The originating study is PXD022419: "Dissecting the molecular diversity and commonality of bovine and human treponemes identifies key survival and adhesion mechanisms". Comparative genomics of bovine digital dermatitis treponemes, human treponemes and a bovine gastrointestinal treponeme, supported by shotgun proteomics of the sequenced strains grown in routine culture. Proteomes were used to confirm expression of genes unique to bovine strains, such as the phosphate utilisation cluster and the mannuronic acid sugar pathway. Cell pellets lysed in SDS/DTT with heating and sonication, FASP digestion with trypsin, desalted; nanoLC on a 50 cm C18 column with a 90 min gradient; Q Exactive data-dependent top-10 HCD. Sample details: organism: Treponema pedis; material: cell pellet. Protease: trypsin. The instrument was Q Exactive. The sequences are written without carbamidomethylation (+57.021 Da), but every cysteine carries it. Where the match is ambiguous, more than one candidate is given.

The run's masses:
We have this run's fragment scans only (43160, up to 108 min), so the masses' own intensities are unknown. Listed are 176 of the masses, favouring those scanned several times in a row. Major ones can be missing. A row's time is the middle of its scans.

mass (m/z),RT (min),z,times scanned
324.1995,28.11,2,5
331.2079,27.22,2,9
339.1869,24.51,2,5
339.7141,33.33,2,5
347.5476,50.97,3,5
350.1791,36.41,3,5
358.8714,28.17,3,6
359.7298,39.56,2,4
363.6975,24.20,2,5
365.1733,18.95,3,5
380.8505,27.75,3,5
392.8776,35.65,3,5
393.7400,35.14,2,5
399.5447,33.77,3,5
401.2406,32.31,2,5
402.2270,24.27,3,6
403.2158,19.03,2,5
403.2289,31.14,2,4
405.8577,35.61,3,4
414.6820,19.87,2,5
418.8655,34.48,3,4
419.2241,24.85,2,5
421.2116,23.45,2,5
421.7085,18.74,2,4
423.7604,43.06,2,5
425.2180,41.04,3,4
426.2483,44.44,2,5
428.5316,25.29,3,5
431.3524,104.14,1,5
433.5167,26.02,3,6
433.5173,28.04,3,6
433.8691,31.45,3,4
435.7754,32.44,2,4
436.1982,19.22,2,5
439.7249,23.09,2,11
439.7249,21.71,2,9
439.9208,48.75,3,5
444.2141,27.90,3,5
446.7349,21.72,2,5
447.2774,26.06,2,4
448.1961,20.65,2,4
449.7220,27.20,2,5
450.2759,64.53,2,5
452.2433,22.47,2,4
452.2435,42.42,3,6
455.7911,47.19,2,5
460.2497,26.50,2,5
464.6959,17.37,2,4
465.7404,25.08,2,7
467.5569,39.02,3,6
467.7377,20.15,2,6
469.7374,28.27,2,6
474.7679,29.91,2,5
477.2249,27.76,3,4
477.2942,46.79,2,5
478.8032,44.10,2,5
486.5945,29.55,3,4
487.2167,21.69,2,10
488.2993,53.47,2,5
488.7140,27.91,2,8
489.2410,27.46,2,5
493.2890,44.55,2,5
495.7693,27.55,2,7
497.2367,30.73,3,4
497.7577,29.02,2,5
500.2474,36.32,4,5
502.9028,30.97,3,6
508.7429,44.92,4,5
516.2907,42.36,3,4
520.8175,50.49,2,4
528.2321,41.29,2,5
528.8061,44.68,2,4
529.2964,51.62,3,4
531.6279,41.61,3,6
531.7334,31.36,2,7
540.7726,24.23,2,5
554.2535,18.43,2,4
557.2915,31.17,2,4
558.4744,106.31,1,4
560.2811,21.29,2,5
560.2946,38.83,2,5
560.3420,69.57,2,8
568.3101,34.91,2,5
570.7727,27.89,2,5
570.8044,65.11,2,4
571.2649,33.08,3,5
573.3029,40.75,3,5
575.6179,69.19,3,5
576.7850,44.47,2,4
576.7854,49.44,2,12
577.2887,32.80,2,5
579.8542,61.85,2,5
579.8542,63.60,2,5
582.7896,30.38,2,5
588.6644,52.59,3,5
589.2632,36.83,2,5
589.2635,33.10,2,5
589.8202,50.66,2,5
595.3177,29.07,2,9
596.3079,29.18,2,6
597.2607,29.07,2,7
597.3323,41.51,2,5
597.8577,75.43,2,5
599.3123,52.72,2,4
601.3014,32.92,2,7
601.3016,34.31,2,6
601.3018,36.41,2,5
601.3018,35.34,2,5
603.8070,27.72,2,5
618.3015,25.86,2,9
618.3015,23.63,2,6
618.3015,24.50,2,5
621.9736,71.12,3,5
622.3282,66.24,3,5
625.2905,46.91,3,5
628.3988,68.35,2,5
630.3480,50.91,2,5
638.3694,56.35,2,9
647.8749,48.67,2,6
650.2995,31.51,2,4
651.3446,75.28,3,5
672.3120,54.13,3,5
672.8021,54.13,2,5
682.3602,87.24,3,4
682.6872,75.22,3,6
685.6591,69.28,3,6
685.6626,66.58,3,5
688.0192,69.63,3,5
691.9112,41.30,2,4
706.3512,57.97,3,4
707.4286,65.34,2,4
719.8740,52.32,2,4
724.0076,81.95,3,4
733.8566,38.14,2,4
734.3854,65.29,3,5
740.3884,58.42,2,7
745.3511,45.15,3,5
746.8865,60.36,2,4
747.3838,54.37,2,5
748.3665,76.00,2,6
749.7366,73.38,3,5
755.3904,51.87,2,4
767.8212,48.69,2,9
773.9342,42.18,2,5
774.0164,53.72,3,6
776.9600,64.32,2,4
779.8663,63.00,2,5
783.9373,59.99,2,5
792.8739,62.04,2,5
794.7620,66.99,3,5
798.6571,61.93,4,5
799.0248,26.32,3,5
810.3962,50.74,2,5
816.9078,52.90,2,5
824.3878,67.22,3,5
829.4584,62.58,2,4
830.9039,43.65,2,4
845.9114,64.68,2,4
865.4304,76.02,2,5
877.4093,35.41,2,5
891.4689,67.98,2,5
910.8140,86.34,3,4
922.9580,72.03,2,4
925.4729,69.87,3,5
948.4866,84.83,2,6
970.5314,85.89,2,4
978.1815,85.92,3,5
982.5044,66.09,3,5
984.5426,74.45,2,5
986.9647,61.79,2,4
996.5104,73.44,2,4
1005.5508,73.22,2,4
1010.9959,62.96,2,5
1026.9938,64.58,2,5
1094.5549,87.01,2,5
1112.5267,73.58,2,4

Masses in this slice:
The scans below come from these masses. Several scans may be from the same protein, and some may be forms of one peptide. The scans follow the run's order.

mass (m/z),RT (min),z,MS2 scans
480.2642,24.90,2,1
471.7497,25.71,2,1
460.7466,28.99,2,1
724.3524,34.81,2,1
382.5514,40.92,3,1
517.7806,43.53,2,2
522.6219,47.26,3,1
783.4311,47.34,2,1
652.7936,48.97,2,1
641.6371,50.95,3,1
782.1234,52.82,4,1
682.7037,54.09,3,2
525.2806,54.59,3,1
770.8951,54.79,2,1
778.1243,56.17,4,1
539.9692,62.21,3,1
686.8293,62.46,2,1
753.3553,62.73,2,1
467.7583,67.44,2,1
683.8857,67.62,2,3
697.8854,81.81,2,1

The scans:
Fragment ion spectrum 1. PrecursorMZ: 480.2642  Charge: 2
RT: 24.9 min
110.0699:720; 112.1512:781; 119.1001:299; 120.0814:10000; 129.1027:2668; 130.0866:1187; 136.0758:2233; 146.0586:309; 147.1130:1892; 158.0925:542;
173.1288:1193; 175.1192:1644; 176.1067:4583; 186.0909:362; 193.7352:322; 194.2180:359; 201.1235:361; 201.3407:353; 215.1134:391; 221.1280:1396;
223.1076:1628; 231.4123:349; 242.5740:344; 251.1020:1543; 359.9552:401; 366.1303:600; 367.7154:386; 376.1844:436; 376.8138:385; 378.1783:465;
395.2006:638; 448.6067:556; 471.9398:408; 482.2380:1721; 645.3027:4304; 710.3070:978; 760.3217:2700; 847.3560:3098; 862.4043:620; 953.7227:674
What each peak is: no ion series assigned
Candidates: none found

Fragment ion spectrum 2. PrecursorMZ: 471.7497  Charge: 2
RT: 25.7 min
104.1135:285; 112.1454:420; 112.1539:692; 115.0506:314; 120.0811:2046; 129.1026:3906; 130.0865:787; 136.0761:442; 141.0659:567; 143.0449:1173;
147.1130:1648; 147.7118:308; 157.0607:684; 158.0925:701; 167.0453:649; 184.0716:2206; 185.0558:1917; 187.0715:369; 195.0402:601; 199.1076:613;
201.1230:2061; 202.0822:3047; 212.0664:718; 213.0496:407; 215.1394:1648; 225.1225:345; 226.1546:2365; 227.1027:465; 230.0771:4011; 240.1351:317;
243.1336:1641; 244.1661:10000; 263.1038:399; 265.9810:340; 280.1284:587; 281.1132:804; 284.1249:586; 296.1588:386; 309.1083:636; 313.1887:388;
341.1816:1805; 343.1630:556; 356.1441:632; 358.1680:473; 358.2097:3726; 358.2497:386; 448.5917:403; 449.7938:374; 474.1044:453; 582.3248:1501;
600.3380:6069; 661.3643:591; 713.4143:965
What each peak is:
147.1130,y1 +K
244.1661,y2 +P
358.2097,y3 +N
600.3380,y5 +EI
713.4143,y6 +I
230.0771,b2 +ND
343.1630,b3 +I
129.1026,y1-H2O
130.0865,y1-NH3
226.1546,y2-H2O
341.1816,y3-NH3
582.3248,y5-H2O
212.0664,b2-H2O
213.0496,b2-NH3
202.0822,a2
215.1394,int(IE-CO)
225.1225,int(IE-H2O)
243.1336,int(IE)
Candidates:
1. NDIEINPK, firm, 99%
Protein: Carboxypeptidase regulatory-like domain-containing protein (TPE_0365, S6A2P8, Treponema pedis)

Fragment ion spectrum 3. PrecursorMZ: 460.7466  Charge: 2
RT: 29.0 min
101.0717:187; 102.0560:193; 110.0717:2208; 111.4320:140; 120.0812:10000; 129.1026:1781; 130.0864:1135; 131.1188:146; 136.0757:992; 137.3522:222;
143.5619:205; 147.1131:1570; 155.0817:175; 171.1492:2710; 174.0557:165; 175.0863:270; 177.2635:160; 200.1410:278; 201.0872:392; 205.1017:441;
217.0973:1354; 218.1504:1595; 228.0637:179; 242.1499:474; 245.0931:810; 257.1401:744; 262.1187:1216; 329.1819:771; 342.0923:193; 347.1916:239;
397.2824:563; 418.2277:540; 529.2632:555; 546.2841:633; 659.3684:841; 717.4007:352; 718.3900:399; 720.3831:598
What each peak is:
147.1131,y1 +K
218.1504,y2 +A
347.1916,y3 +E
418.2277,y4 +A
546.2841,y5 +Q
659.3684,y6 +L
262.1187,b2 +FN
129.1026,y1-H2O
130.0864,y1-NH3
200.1410,y2-H2O
329.1819,y3-H2O
529.2632,y5-NH3
245.0931,b2-NH3
201.0872,int(AE)
242.1499,int(LQ)
101.0717,imm(Q)
102.0560,imm(E)
120.0812,imm(F)
Candidates:
1. FNLQAEAK, firm, 99%
Protein: Carboxypeptidase regulatory-like domain-containing protein (TPE_0365, S6A2P8, Treponema pedis)

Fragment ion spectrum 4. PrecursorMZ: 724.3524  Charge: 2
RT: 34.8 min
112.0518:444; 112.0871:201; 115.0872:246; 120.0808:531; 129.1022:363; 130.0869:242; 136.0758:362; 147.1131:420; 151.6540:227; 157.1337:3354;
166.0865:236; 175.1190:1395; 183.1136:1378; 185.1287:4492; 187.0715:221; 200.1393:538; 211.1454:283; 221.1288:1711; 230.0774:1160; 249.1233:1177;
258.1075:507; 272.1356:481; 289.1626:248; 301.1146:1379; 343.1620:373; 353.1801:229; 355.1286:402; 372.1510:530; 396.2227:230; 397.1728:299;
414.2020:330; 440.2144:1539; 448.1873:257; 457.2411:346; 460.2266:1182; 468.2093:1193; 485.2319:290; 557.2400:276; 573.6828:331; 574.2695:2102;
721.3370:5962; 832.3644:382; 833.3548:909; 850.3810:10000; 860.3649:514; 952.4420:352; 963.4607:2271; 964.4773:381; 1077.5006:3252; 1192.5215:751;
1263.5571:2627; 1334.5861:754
What each peak is:
175.1190,y1 +R
289.1626,y2 +N
460.2266,y4 +GN
574.2695,y5 +N
721.3370,y6 +F
850.3810,y7 +E
963.4607,y8 +I
1077.5006,y9 +N
1192.5215,y10 +D
1263.5571,y11 +A
1334.5861,y12 +A
185.1287,b2 +IA
485.2319,b5 +ADN
272.1356,y2-NH3
557.2400,y5-NH3
832.3644,y7-H2O
833.3548,y7-NH3
353.1801,b4-H2O
468.2093,b5-NH3
157.1337,a2
457.2411,a5
187.0715,int(AD)
230.0774,int(DN)
258.1075,int(AAD)
301.1146,int(ADN)
343.1620,int(DNI)
372.1510,int(AADN)
112.0871,imm(R-NH3)
120.0808,imm(F)
Candidates:
1. IAADNIEFNGNNR, firm, 99%
Protein: Carboxypeptidase regulatory-like domain-containing protein (TPE_0365, S6A2P8, Treponema pedis)

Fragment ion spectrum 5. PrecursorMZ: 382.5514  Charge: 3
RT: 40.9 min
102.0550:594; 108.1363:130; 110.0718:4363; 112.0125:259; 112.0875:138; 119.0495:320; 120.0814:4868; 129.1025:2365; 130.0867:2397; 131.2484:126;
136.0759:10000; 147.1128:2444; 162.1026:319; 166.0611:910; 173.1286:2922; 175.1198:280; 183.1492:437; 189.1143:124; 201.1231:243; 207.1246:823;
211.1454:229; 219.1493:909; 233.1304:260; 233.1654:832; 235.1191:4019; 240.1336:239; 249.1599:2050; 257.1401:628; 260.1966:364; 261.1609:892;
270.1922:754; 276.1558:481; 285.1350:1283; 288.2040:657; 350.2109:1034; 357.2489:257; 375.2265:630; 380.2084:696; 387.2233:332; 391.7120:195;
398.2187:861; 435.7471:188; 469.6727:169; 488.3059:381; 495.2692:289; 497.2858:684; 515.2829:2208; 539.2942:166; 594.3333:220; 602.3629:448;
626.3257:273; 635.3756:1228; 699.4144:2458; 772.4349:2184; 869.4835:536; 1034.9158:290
What each peak is:
147.1128,y1 +K
276.1558,y2 +E
375.2265,y3 +V
488.3059,y4 +I
635.3756,y5 +F
772.4349,y6 +H
869.4835,y7 +P
435.7471,b7++
129.1025,y1-H2O
130.0867,y1-NH3
249.1599,a2
207.1246,int(PH-CO)
233.1654,int(FI-CO)
235.1191,int(PH)
257.1401,int(HF-CO)
261.1609,int(FI)
285.1350,int(HF)
398.2187,int(HFI)
495.2692,int(PHFI)
497.2858,int(HFIV)
102.0550,imm(E)
110.0718,imm(H)
120.0814,imm(F)
136.0759,imm(Y)
Candidates:
1. LYPHFIVEK, firm, 99%
Protein: Carboxypeptidase regulatory-like domain-containing protein (TPE_0365, S6A2P8, Treponema pedis)

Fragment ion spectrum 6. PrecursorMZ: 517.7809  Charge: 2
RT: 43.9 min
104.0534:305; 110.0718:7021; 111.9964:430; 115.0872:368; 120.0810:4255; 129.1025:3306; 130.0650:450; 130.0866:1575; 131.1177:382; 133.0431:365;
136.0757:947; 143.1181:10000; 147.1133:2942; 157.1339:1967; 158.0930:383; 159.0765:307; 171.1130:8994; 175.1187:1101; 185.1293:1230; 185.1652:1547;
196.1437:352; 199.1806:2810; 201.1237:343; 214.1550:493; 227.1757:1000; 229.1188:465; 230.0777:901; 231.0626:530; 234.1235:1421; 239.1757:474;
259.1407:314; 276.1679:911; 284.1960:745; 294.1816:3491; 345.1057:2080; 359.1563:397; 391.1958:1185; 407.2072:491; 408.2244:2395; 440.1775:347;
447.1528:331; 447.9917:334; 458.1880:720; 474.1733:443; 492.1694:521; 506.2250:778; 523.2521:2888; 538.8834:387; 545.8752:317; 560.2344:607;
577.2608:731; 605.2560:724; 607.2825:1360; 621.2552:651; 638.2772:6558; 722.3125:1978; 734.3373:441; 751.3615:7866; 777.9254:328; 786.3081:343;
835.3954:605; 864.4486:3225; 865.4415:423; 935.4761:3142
What each peak is:
147.1133,y1 +K
294.1816,y2 +F
408.2244,y3 +N
523.2521,y4 +D
638.2772,y5 +D
751.3615,y6 +L
864.4486,y7 +L
935.4761,y8 +A
171.1130,b2 +VA
284.1960,b3 +L
129.1025,y1-H2O
130.0866,y1-NH3
391.1958,y3-NH3
506.2250,y4-NH3
621.2552,y5-NH3
734.3373,y6-NH3
143.1181,a2
157.1339,int(AL-CO)
185.1293,int(AL)
199.1806,int(LL-CO)
201.1237,int(LD-CO)
227.1757,int(LL)
229.1188,int(LD)
230.0777,int(DN)
231.0626,int(DD)
345.1057,int(DDN)
458.1880,int(LDDN)
492.1694,int(DDNF)
120.0810,imm(F)
Candidates:
1. VALLDDNFK, firm, 99%
Protein: Carboxypeptidase regulatory-like domain-containing protein (TPE_0365, S6A2P8, Treponema pedis)

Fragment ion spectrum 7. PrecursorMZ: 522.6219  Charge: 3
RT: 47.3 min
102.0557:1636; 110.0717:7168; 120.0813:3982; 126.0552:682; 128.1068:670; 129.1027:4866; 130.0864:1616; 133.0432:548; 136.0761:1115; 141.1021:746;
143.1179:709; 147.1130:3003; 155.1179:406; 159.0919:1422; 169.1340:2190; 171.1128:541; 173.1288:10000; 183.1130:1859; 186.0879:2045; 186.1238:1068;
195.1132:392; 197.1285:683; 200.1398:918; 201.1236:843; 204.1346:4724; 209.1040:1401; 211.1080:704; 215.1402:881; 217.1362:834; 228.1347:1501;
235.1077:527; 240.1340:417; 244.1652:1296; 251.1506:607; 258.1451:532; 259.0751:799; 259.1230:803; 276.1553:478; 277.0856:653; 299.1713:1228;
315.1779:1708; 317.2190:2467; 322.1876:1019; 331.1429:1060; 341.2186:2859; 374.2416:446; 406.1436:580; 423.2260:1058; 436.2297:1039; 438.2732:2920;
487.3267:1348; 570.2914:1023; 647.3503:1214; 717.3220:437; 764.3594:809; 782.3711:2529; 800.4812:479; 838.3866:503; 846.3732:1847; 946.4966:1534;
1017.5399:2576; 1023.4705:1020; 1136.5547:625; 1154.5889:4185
What each peak is:
147.1130,y1 +K
204.1346,y2 +G
317.2190,y3 +L
487.3267,y5 +GL
244.1652,y5++
647.3503,y6 +C
946.4966,y9 +GLE
1017.5399,y10 +A
1154.5889,y11 +H
228.1347,b2 +IN
299.1713,b3 +A
1136.5547,b11
129.1027,y1-H2O
130.0864,y1-NH3
186.1238,y2-H2O
211.1080,b2-NH3
200.1398,a2
322.1876,int(AIH)
331.1429,int(CGL)
341.2186,int(GLLG)
436.2297,int(NAIH)
102.0557,imm(E)
110.0717,imm(H)
133.0432,imm(C(cam))
Candidates:
1. INAIHAGLECGLLGK, firm, 99%
Protein: Cytosol non-specific dipeptidase (TPE_1481, S6A3Z7, Treponema pedis)

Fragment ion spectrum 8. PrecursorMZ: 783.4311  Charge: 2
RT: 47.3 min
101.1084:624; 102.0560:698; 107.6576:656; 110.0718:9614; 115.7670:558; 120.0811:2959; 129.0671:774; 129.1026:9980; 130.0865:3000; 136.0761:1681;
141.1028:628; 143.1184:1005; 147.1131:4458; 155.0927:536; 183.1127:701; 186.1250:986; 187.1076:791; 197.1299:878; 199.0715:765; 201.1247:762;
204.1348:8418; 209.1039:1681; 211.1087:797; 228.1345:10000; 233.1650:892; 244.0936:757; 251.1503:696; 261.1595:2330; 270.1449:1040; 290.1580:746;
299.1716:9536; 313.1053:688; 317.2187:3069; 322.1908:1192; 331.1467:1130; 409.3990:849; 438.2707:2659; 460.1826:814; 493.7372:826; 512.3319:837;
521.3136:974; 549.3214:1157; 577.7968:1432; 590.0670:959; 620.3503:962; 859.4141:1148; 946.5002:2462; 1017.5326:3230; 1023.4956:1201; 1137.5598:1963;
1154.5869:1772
The same neutral mass as scan 7, at another charge and at about the same time. Shared peaks include that scan's b2, b3, y1, y2, y3, y9, y10 and y11.
What each peak is:
147.1131,y1 +K
204.1348,y2 +G
317.2187,y3 +L
946.5002,y9
1017.5326,y10 +A
1154.5869,y11 +H
577.7968,y11++
228.1345,b2 +IN
299.1716,b3 +A
549.3214,b5 +IH
620.3503,b6 +A
129.1026,y1-H2O
130.0865,y1-NH3
186.1250,y2-H2O
187.1076,y2-NH3
1137.5598,y11-NH3
211.1087,b2-NH3
129.0671,int(AG)
209.1039,int(HA)
251.1503,int(IH)
101.1084,imm(K)
102.0560,imm(E)
110.0718,imm(H)
Candidates:
1. INAIHAGLECGLLGK, firm, 99%
Protein: Cytosol non-specific dipeptidase (TPE_1481, S6A3Z7, Treponema pedis)

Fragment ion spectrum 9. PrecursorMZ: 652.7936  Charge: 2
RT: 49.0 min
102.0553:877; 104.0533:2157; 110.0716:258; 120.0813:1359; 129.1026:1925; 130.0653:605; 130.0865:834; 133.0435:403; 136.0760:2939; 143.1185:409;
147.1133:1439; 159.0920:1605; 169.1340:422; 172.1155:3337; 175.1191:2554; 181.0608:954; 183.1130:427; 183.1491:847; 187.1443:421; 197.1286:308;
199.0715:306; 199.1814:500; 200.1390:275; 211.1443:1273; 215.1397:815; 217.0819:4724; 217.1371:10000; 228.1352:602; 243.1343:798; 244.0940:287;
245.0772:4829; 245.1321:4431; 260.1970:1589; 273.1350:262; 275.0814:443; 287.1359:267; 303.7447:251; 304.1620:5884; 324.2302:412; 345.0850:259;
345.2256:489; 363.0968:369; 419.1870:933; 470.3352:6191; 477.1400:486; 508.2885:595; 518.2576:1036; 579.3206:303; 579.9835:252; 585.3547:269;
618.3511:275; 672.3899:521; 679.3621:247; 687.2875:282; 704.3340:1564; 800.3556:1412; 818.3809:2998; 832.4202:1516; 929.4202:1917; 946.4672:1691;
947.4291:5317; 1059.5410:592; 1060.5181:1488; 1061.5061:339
What each peak is:
175.1191,y1 +R
304.1620,y2 +E
419.1870,y3 +D
518.2576,y4 +V
704.3340,y5 +W
818.3809,y6 +N
947.4291,y7 +E
245.0772,b2 +DE
287.1359,y2-NH3
929.4202,y7-H2O
217.0819,a2
102.0553,imm(E)
159.0920,imm(W)
Candidates:
1. DEIENWVDER, firm, 99%
Protein: DNA-binding protein/PTS system, IIA component (TPE_1663, S5ZV71, Treponema pedis)

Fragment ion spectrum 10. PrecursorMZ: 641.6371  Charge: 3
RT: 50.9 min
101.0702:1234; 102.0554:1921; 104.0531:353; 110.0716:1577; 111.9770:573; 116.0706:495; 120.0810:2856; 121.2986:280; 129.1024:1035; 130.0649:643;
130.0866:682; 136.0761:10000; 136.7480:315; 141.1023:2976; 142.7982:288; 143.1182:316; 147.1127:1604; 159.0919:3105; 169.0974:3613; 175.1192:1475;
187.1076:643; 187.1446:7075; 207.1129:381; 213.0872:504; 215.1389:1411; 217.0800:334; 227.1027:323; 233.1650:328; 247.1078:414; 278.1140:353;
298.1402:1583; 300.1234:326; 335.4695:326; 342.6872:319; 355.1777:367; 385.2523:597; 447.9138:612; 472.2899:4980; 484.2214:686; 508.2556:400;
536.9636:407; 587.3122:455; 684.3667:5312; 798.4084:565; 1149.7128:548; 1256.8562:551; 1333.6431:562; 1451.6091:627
What each peak is:
175.1192,y1 +R
385.2523,y3 +PI
472.2899,y4 +S
587.3122,y5 +D
684.3667,y6 +P
342.6872,y6++
798.4084,y7 +N
187.1076,b2 +VS
1451.6091,b12
169.0974,b2-H2O
298.1402,b3-H2O
213.0872,int(PD)
217.0800,int(SE)
278.1140,int(YN)
355.1777,int(PAW)
484.2214,int(PAWE)
102.0554,imm(E)
136.0761,imm(Y)
159.0919,imm(W)
Candidates:
1. VSEYPAWEYNPDSPIR, good, 90%
Protein: Cytosol non-specific dipeptidase (TPE_1481, S6A3Z7, Treponema pedis)

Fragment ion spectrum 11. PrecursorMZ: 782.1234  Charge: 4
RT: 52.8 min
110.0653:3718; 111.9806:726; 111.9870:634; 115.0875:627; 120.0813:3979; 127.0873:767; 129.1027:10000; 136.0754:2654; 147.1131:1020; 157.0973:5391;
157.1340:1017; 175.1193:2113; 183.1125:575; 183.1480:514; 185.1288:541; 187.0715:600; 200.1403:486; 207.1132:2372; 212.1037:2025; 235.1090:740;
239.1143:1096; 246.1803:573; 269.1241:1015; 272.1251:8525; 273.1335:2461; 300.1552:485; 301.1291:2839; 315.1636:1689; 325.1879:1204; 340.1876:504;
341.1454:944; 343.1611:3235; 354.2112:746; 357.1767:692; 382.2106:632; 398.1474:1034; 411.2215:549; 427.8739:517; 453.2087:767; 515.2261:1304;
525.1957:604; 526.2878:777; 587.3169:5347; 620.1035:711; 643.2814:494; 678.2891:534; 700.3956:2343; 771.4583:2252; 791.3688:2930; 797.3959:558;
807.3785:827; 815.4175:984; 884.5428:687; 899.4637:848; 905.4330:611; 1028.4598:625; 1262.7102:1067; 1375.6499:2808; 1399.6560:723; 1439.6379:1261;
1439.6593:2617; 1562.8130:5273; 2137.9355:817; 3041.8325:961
What each peak is:
175.1193,y1 +R
587.3169,y5
700.3956,y6 +I
815.4175,y7 +D
1439.6593,y12
157.0973,b2 +GV
272.1251,b3 +D
343.1611,b4 +A
129.1027,a2
157.1340,int(AI-CO)
185.1288,int(AI)
187.0715,int(DA)
207.1132,int(SF-CO)
212.1037,int(PN)
235.1090,int(SF)
239.1143,int(HT)
269.1241,int(GPN)
300.1552,int(DAI)
325.1879,int(PNL)
341.1454,int(PNE)
382.2106,int(GPNL)
453.2087,int(DVHT)
515.2261,int(YDVH)
120.0813,imm(F)
136.0754,imm(Y)
Candidates:
1. GVDAISFGPNLYDVHTPNEHM[Oxidation]DIPSVER, good, 90%
Protein: Cytosol non-specific dipeptidase (TPE_1481, S6A3Z7, Treponema pedis)

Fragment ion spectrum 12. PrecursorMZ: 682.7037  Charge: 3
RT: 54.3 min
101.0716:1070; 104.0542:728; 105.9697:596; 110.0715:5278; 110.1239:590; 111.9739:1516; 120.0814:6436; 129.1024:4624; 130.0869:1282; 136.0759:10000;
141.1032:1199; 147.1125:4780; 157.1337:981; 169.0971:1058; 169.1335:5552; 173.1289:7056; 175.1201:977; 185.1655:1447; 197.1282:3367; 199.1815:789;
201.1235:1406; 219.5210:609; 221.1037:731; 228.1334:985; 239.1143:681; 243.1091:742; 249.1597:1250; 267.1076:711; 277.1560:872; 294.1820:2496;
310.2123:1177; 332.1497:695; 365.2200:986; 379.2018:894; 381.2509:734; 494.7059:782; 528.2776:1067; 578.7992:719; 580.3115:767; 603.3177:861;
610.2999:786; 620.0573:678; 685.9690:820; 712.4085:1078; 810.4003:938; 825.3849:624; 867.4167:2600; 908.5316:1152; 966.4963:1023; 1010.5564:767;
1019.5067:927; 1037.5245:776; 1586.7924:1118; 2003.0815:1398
What each peak is:
147.1125,y1 +K
294.1820,y2 +F
365.2200,y3 +A
528.2776,y4 +Y
712.4085,y6 +IA
908.5316,y8 +PV
201.1235,b2 +TV
580.3115,b5 +IEH
810.4003,b7 +TE
867.4167,b8 +G
966.4963,b9 +V
1037.5245,b10 +A
129.1024,y1-H2O
130.0869,y1-NH3
277.1560,y2-NH3
1586.7924,y15-NH3
1019.5067,b10-H2O
173.1289,a2
169.1335,int(PV-CO)
197.1282,int(PV)
221.1037,int(HT-H2O)
228.1334,int(GVA)
239.1143,int(HT)
267.1076,int(EH)
310.2123,int(PVI)
381.2509,int(PVIA)
110.0715,imm(H)
120.0814,imm(F)
136.0759,imm(Y)
Candidates:
1. TVIEHTEGVATPVIAYAFK, firm, 99%
Protein: Carboxypeptidase regulatory-like domain-containing protein (TPE_0365, S6A2P8, Treponema pedis)

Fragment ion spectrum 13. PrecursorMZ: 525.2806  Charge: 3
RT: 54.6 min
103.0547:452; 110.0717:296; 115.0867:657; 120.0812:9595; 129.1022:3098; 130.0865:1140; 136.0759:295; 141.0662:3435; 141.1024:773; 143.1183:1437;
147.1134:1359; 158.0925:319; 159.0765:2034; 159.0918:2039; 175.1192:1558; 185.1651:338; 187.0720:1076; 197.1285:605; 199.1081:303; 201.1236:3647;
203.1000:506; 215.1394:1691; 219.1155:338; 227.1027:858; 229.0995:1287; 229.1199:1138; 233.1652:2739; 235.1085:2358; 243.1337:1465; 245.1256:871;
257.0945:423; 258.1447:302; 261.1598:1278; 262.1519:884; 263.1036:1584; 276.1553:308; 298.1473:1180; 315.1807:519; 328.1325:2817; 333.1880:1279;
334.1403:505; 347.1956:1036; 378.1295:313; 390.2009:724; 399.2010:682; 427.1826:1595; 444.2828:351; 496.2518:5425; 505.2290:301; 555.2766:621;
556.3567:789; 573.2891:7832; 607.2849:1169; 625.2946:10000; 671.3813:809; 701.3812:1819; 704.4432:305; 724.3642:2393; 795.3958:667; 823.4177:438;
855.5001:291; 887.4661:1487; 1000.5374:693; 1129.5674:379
What each peak is:
175.1192,y1 +R
556.3567,y5
671.3813,y6 +D
855.5001,y8 +AI
229.1199,b2 +DI
158.0925,y1-NH3
201.1236,a2
120.0812,imm(F)
Candidates:
1. DILDFDAIDGKPVR, good, 90%
Protein: DNA-binding protein/PTS system, IIA component (TPE_1663, S5ZV71, Treponema pedis)

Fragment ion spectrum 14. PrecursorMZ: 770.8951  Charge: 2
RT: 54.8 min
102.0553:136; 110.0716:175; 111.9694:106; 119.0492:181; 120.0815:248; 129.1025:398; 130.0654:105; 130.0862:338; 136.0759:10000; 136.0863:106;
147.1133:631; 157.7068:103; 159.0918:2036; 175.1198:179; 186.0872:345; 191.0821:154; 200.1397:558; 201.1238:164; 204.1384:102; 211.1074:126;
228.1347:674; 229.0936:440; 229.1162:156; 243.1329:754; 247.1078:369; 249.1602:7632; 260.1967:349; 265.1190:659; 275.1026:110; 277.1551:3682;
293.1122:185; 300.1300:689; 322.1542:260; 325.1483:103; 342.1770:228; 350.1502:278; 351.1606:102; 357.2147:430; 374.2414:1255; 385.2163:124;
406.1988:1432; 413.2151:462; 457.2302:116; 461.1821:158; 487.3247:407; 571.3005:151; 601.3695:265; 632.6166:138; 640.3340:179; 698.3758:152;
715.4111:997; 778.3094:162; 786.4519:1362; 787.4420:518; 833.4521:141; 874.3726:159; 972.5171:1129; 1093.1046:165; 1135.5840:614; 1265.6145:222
What each peak is:
147.1133,y1 +K
260.1967,y2 +L
374.2414,y3 +N
487.3247,y4 +I
601.3695,y5 +N
715.4111,y6 +N
786.4519,y7 +A
972.5171,y8 +W
1135.5840,y9 +Y
277.1551,b2 +YL
406.1988,b3 +E
129.1025,y1-H2O
130.0862,y1-NH3
357.2147,y3-NH3
698.3758,y6-NH3
385.2163,y7-NH3++
249.1602,a2
186.0872,int(AN)
200.1397,int(NI-CO)
228.1347,int(NI)
229.0936,int(NN)
243.1329,int(LE)
265.1190,int(EY-CO)
275.1026,int(EY-H2O)
293.1122,int(EY)
300.1300,int(ANN)
322.1542,int(YW-CO)
342.1770,int(NNI)
350.1502,int(YW)
413.2151,int(ANNI)
102.0553,imm(E)
136.0759,imm(Y)
159.0918,imm(W)
Candidates:
1. YLEYWANNINLK, firm, 99%
Protein: Carboxypeptidase regulatory-like domain-containing protein (TPE_0365, S6A2P8, Treponema pedis)

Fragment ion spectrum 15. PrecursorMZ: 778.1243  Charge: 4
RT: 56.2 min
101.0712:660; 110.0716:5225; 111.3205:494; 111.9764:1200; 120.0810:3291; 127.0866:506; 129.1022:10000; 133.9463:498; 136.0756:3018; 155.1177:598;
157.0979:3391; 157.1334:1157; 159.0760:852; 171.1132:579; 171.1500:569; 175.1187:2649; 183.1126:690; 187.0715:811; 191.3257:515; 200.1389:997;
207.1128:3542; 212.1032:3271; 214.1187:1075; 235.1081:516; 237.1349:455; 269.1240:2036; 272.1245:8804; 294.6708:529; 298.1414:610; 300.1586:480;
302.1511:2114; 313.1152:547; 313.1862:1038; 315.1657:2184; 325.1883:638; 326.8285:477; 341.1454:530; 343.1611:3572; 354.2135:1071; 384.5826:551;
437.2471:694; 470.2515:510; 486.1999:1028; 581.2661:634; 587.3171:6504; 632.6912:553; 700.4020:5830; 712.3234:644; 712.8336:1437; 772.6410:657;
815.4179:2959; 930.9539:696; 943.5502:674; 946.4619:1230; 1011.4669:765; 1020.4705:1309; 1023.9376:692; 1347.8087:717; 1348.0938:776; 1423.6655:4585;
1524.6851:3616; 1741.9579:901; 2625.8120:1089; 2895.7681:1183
Relative to scan 11, this peptide measures about 16.00 Da lighter. Recurring here: scan 11's b2, b3, b4, y1, y5, y6 and y7. Shifted by that mass: that scan's y12 to 1423.6655.
What each peak is:
175.1187,y1 +R
587.3171,y5
700.4020,y6 +I
815.4179,y7 +D
946.4619,y8 +M
1423.6655,y12
712.3234,y12++
1524.6851,y13 +T
157.0979,b2 +GV
272.1245,b3 +D
343.1611,b4 +A
1011.4669,y17-NH3++
129.1022,a2
315.1657,a4
159.0760,int(DA-CO)
187.0715,int(DA)
207.1128,int(SF-CO)
212.1032,int(PN)
235.1081,int(SF)
237.1349,int(VH)
269.1240,int(GPN)
302.1511,int(FGP)
325.1883,int(PNL)
341.1454,int(PNE)
110.0716,imm(H)
120.0810,imm(F)
136.0756,imm(Y)
Candidates:
1. GVDAISFGPNLYDVHTPNEHMDIPSVER, good, 90%
Protein: Cytosol non-specific dipeptidase (TPE_1481, S6A3Z7, Treponema pedis)

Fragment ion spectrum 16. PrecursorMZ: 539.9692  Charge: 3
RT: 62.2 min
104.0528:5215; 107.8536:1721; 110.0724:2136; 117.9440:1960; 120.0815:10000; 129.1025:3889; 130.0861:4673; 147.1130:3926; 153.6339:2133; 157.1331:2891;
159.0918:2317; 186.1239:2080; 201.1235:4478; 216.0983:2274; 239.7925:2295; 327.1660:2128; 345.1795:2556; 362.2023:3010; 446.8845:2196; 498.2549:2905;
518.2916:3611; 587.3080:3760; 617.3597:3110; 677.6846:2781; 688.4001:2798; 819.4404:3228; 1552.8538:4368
What each peak is:
147.1130,y1 +K
362.2023,y3 +SQ
518.2916,y5 +GV
617.3597,y6 +V
688.4001,y7 +A
819.4404,y8 +M
587.3080,b6
129.1025,y1-H2O
130.0861,y1-NH3
345.1795,y3-NH3
157.1331,a2
201.1235,int(VT)
216.0983,int(SQ)
104.0528,imm(M)
Candidates:
1. LASVTDLVMAVGVSQK, good, 90%
Protein: DNA-binding protein/PTS system, IIA component (TPE_1663, S5ZV71, Treponema pedis)

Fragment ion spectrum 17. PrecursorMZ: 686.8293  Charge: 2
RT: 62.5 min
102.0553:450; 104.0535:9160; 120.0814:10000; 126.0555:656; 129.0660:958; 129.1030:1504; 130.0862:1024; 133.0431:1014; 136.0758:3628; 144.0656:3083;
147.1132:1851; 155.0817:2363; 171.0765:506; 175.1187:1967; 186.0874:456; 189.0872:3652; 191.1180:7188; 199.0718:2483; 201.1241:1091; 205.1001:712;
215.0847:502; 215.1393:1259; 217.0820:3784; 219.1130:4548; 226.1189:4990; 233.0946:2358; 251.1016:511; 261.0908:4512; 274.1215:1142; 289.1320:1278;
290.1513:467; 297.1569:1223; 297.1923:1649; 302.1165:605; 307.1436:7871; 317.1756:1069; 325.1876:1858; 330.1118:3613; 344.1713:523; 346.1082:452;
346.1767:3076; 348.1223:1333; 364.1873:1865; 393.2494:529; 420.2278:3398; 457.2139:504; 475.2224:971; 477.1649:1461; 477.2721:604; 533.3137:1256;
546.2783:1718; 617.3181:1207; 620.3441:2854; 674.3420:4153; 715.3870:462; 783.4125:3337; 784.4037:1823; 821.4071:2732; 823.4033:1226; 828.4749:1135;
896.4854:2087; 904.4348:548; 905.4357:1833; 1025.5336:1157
What each peak is:
147.1132,y1 +K
307.1436,y2 +C
420.2278,y3 +L
533.3137,y4 +L
620.3441,y5 +S
783.4125,y6 +Y
896.4854,y7 +I
1025.5336,y8 +E
217.0820,b2 +DT
348.1223,b3 +M
477.1649,b4 +E
129.1030,y1-H2O
130.0862,y1-NH3
289.1320,y2-H2O
199.0718,b2-H2O
330.1118,b3-H2O
189.0872,a2
346.1767,int(IYS-H2O)
364.1873,int(IYS)
475.2224,int(TMEI)
477.2721,int(IYSL)
102.0553,imm(E)
104.0535,imm(M)
133.0431,imm(C(cam))
136.0758,imm(Y)
Candidates:
1. DTMEIYSLLCK, firm, 99%
Protein: DNA-binding protein/PTS system, IIA component (TPE_1663, S5ZV71, Treponema pedis)

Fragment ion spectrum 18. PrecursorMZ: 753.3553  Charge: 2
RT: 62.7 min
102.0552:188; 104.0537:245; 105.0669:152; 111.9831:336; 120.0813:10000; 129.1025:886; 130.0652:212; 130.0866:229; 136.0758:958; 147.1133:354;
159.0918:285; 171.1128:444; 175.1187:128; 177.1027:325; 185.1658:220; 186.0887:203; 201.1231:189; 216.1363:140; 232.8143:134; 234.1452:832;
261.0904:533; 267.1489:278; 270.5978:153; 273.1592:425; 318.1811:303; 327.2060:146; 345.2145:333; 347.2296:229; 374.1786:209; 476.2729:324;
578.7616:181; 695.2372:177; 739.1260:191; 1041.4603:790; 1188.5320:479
What each peak is:
147.1133,y1 +K
234.1452,y2 +S
347.2296,y3 +I
476.2729,y4 +E
1041.4603,y9
1188.5320,y10 +F
171.1128,b2 +LG
318.1811,b3 +F
129.1025,y1-H2O
130.0866,y1-NH3
216.1363,y2-H2O
201.1231,int(IS)
261.0904,int(ME)
102.0552,imm(E)
104.0537,imm(M)
120.0813,imm(F)
Candidates:
1. LGFFSSMEMEISK, firm, 99%
Protein: Carboxypeptidase regulatory-like domain-containing protein (TPE_0365, S6A2P8, Treponema pedis)

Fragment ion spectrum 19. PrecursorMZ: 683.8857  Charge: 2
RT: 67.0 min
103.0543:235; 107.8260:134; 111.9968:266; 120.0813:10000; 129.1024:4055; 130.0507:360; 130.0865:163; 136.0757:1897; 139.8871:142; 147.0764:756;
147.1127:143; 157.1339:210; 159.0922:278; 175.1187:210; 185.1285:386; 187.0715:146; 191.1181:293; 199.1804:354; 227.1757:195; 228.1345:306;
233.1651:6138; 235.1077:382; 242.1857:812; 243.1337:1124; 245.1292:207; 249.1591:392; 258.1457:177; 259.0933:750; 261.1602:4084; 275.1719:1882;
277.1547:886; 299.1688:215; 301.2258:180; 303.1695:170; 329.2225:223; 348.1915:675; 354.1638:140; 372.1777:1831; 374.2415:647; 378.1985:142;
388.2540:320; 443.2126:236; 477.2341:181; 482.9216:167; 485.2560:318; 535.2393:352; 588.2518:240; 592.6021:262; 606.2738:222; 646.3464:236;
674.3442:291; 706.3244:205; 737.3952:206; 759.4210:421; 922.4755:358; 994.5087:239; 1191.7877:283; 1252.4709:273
What each peak is:
147.0764,y1 +Q
275.1719,y2 +K
388.2540,y3 +L
646.3464,y5 +EE
759.4210,y6 +L
922.4755,y7 +Y
261.1602,b2 +FL
374.2415,b3 +L
130.0507,y1-NH3
258.1457,y2-NH3
233.1651,a2
157.1339,int(LA-CO)
185.1285,int(LA)
199.1804,int(LL-CO)
227.1757,int(LL)
235.1077,int(AY)
242.1857,int(LK)
243.1337,int(LE)
249.1591,int(YL-CO)
259.0933,int(EE)
277.1547,int(YL)
348.1915,int(LAY)
354.1638,int(LEE-H2O)
372.1777,int(LEE)
477.2341,int(AYLE)
485.2560,int(LEEL)
535.2393,int(YLEE)
120.0813,imm(F)
136.0757,imm(Y)
Candidates:
1. FLLAYLEELKQ, firm, 99%
Protein: Cytosol non-specific dipeptidase (TPE_1481, S6A3Z7, Treponema pedis)

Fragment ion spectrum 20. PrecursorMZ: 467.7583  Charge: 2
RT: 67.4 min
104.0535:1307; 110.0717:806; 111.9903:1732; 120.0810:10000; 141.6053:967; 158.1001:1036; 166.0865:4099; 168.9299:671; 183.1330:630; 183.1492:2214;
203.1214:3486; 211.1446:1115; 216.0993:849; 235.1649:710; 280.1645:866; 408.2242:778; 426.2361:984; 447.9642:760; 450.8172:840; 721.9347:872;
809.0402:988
What each peak is: no ion series assigned
Candidates: not identified

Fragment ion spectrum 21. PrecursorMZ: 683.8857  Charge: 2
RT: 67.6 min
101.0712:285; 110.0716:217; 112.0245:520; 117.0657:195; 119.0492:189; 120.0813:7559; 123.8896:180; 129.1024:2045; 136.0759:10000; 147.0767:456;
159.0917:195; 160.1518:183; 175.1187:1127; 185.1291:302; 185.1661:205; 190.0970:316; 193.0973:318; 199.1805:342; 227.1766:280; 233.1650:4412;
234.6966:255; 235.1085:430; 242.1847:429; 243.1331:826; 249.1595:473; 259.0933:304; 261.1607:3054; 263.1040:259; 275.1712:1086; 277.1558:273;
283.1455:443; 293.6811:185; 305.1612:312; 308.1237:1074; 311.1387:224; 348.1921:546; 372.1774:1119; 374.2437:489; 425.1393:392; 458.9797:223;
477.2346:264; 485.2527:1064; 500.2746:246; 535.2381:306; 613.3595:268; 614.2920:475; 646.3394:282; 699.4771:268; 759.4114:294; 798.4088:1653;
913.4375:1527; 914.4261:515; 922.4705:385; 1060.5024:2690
Same precursor as scan 19. Shared peaks include scan 19's b2, b3, y1, y2 and y5.
What each peak is:
147.0767,y1 +Q
275.1712,y2 +K
646.3394,y5 +EEL
261.1607,b2 +FL
374.2437,b3 +L
500.2746,y4-NH3
233.1650,a2
185.1291,int(LA)
199.1805,int(LL-CO)
227.1766,int(LL)
235.1085,int(AY)
242.1847,int(LK)
243.1331,int(LE)
249.1595,int(YL-CO)
259.0933,int(EE)
277.1558,int(YL)
348.1921,int(LAY)
372.1774,int(LEE)
477.2346,int(AYLE)
535.2381,int(YLEE)
101.0712,imm(Q)
120.0813,imm(F)
136.0759,imm(Y)
Candidates:
1. FLLAYLEELKQ, firm, 99%
Protein: Cytosol non-specific dipeptidase (TPE_1481, S6A3Z7, Treponema pedis)
Likely co-fragmented peptide: SGYFDIAEYFR (2+, m/z 684.32): y1 175.1187, b3 308.1237, y3 485.2527, y4 614.2920, y6 798.4088, y7 913.4375, y8 1060.5024

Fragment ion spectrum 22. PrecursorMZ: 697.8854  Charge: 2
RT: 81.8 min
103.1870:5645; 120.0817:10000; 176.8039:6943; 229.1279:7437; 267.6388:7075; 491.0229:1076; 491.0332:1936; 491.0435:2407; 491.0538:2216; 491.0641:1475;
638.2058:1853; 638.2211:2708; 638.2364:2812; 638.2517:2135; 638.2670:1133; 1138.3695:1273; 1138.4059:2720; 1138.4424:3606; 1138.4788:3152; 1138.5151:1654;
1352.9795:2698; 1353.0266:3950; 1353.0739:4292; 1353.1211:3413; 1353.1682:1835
What each peak is: no ion series assigned
Candidates: no peptide assigned

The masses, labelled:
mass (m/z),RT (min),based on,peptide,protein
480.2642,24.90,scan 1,unlabelled,-
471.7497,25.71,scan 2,NDIEINPK,Carboxypeptidase regulatory-like domain-containing protein (S6A2P8)
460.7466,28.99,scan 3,FNLQAEAK,Carboxypeptidase regulatory-like domain-containing protein (S6A2P8)
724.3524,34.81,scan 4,IAADNIEFNGNNR,Carboxypeptidase regulatory-like domain-containing protein (S6A2P8)
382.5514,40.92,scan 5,LYPHFIVEK,Carboxypeptidase regulatory-like domain-containing protein (S6A2P8)
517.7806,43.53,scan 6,VALLDDNFK,Carboxypeptidase regulatory-like domain-containing protein (S6A2P8)
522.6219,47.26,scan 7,INAIHAGLECGLLGK,Cytosol non-specific dipeptidase (S6A3Z7)
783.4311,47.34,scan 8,INAIHAGLECGLLGK,Cytosol non-specific dipeptidase (S6A3Z7)
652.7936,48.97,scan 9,DEIENWVDER,"DNA-binding protein/PTS system, IIA component (S5ZV71)"
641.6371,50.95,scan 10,VSEYPAWEYNPDSPIR,Cytosol non-specific dipeptidase (S6A3Z7)
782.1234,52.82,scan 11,GVDAISFGPNLYDVHTPNEHM[Oxidation]DIPSVER,Cytosol non-specific dipeptidase (S6A3Z7)
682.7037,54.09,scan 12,TVIEHTEGVATPVIAYAFK,Carboxypeptidase regulatory-like domain-containing protein (S6A2P8)
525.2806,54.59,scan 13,DILDFDAIDGKPVR,"DNA-binding protein/PTS system, IIA component (S5ZV71)"
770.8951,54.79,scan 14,YLEYWANNINLK,Carboxypeptidase regulatory-like domain-containing protein (S6A2P8)
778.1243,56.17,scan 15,GVDAISFGPNLYDVHTPNEHMDIPSVER,Cytosol non-specific dipeptidase (S6A3Z7)
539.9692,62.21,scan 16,LASVTDLVMAVGVSQK,"DNA-binding protein/PTS system, IIA component (S5ZV71)"
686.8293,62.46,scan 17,DTMEIYSLLCK,"DNA-binding protein/PTS system, IIA component (S5ZV71)"
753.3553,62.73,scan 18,LGFFSSMEMEISK,Carboxypeptidase regulatory-like domain-containing protein (S6A2P8)
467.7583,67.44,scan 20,unlabelled,-
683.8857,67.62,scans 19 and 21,FLLAYLEELKQ,Cytosol non-specific dipeptidase (S6A3Z7)
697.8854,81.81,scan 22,unlabelled,-

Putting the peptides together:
- Scans 2, 3, 4, 5, 6, 12, 14 and 18: 8 peptides of Carboxypeptidase regulatory-like domain-containing protein (TPE_0365, S6A2P8, Treponema pedis). These scans cover residues 21-29, 42-58, 64-83, 92-104 and 150-181 of its 200 residues.
- Scans 7, 8, 10, 11, 15, 19 and 21: 4 peptides of Cytosol non-specific dipeptidase (TPE_1481, S6A3Z7, Treponema pedis). These scans cover residues 390-405, 422-436, 440-467 and 471-481 of its 481 residues.
- Scans 9, 13, 16 and 17: 4 peptides of DNA-binding protein/PTS system, IIA component (TPE_1663, S5ZV71, Treponema pedis). These scans cover residues 45-54, 136-165 and 205-215 of its 215 residues.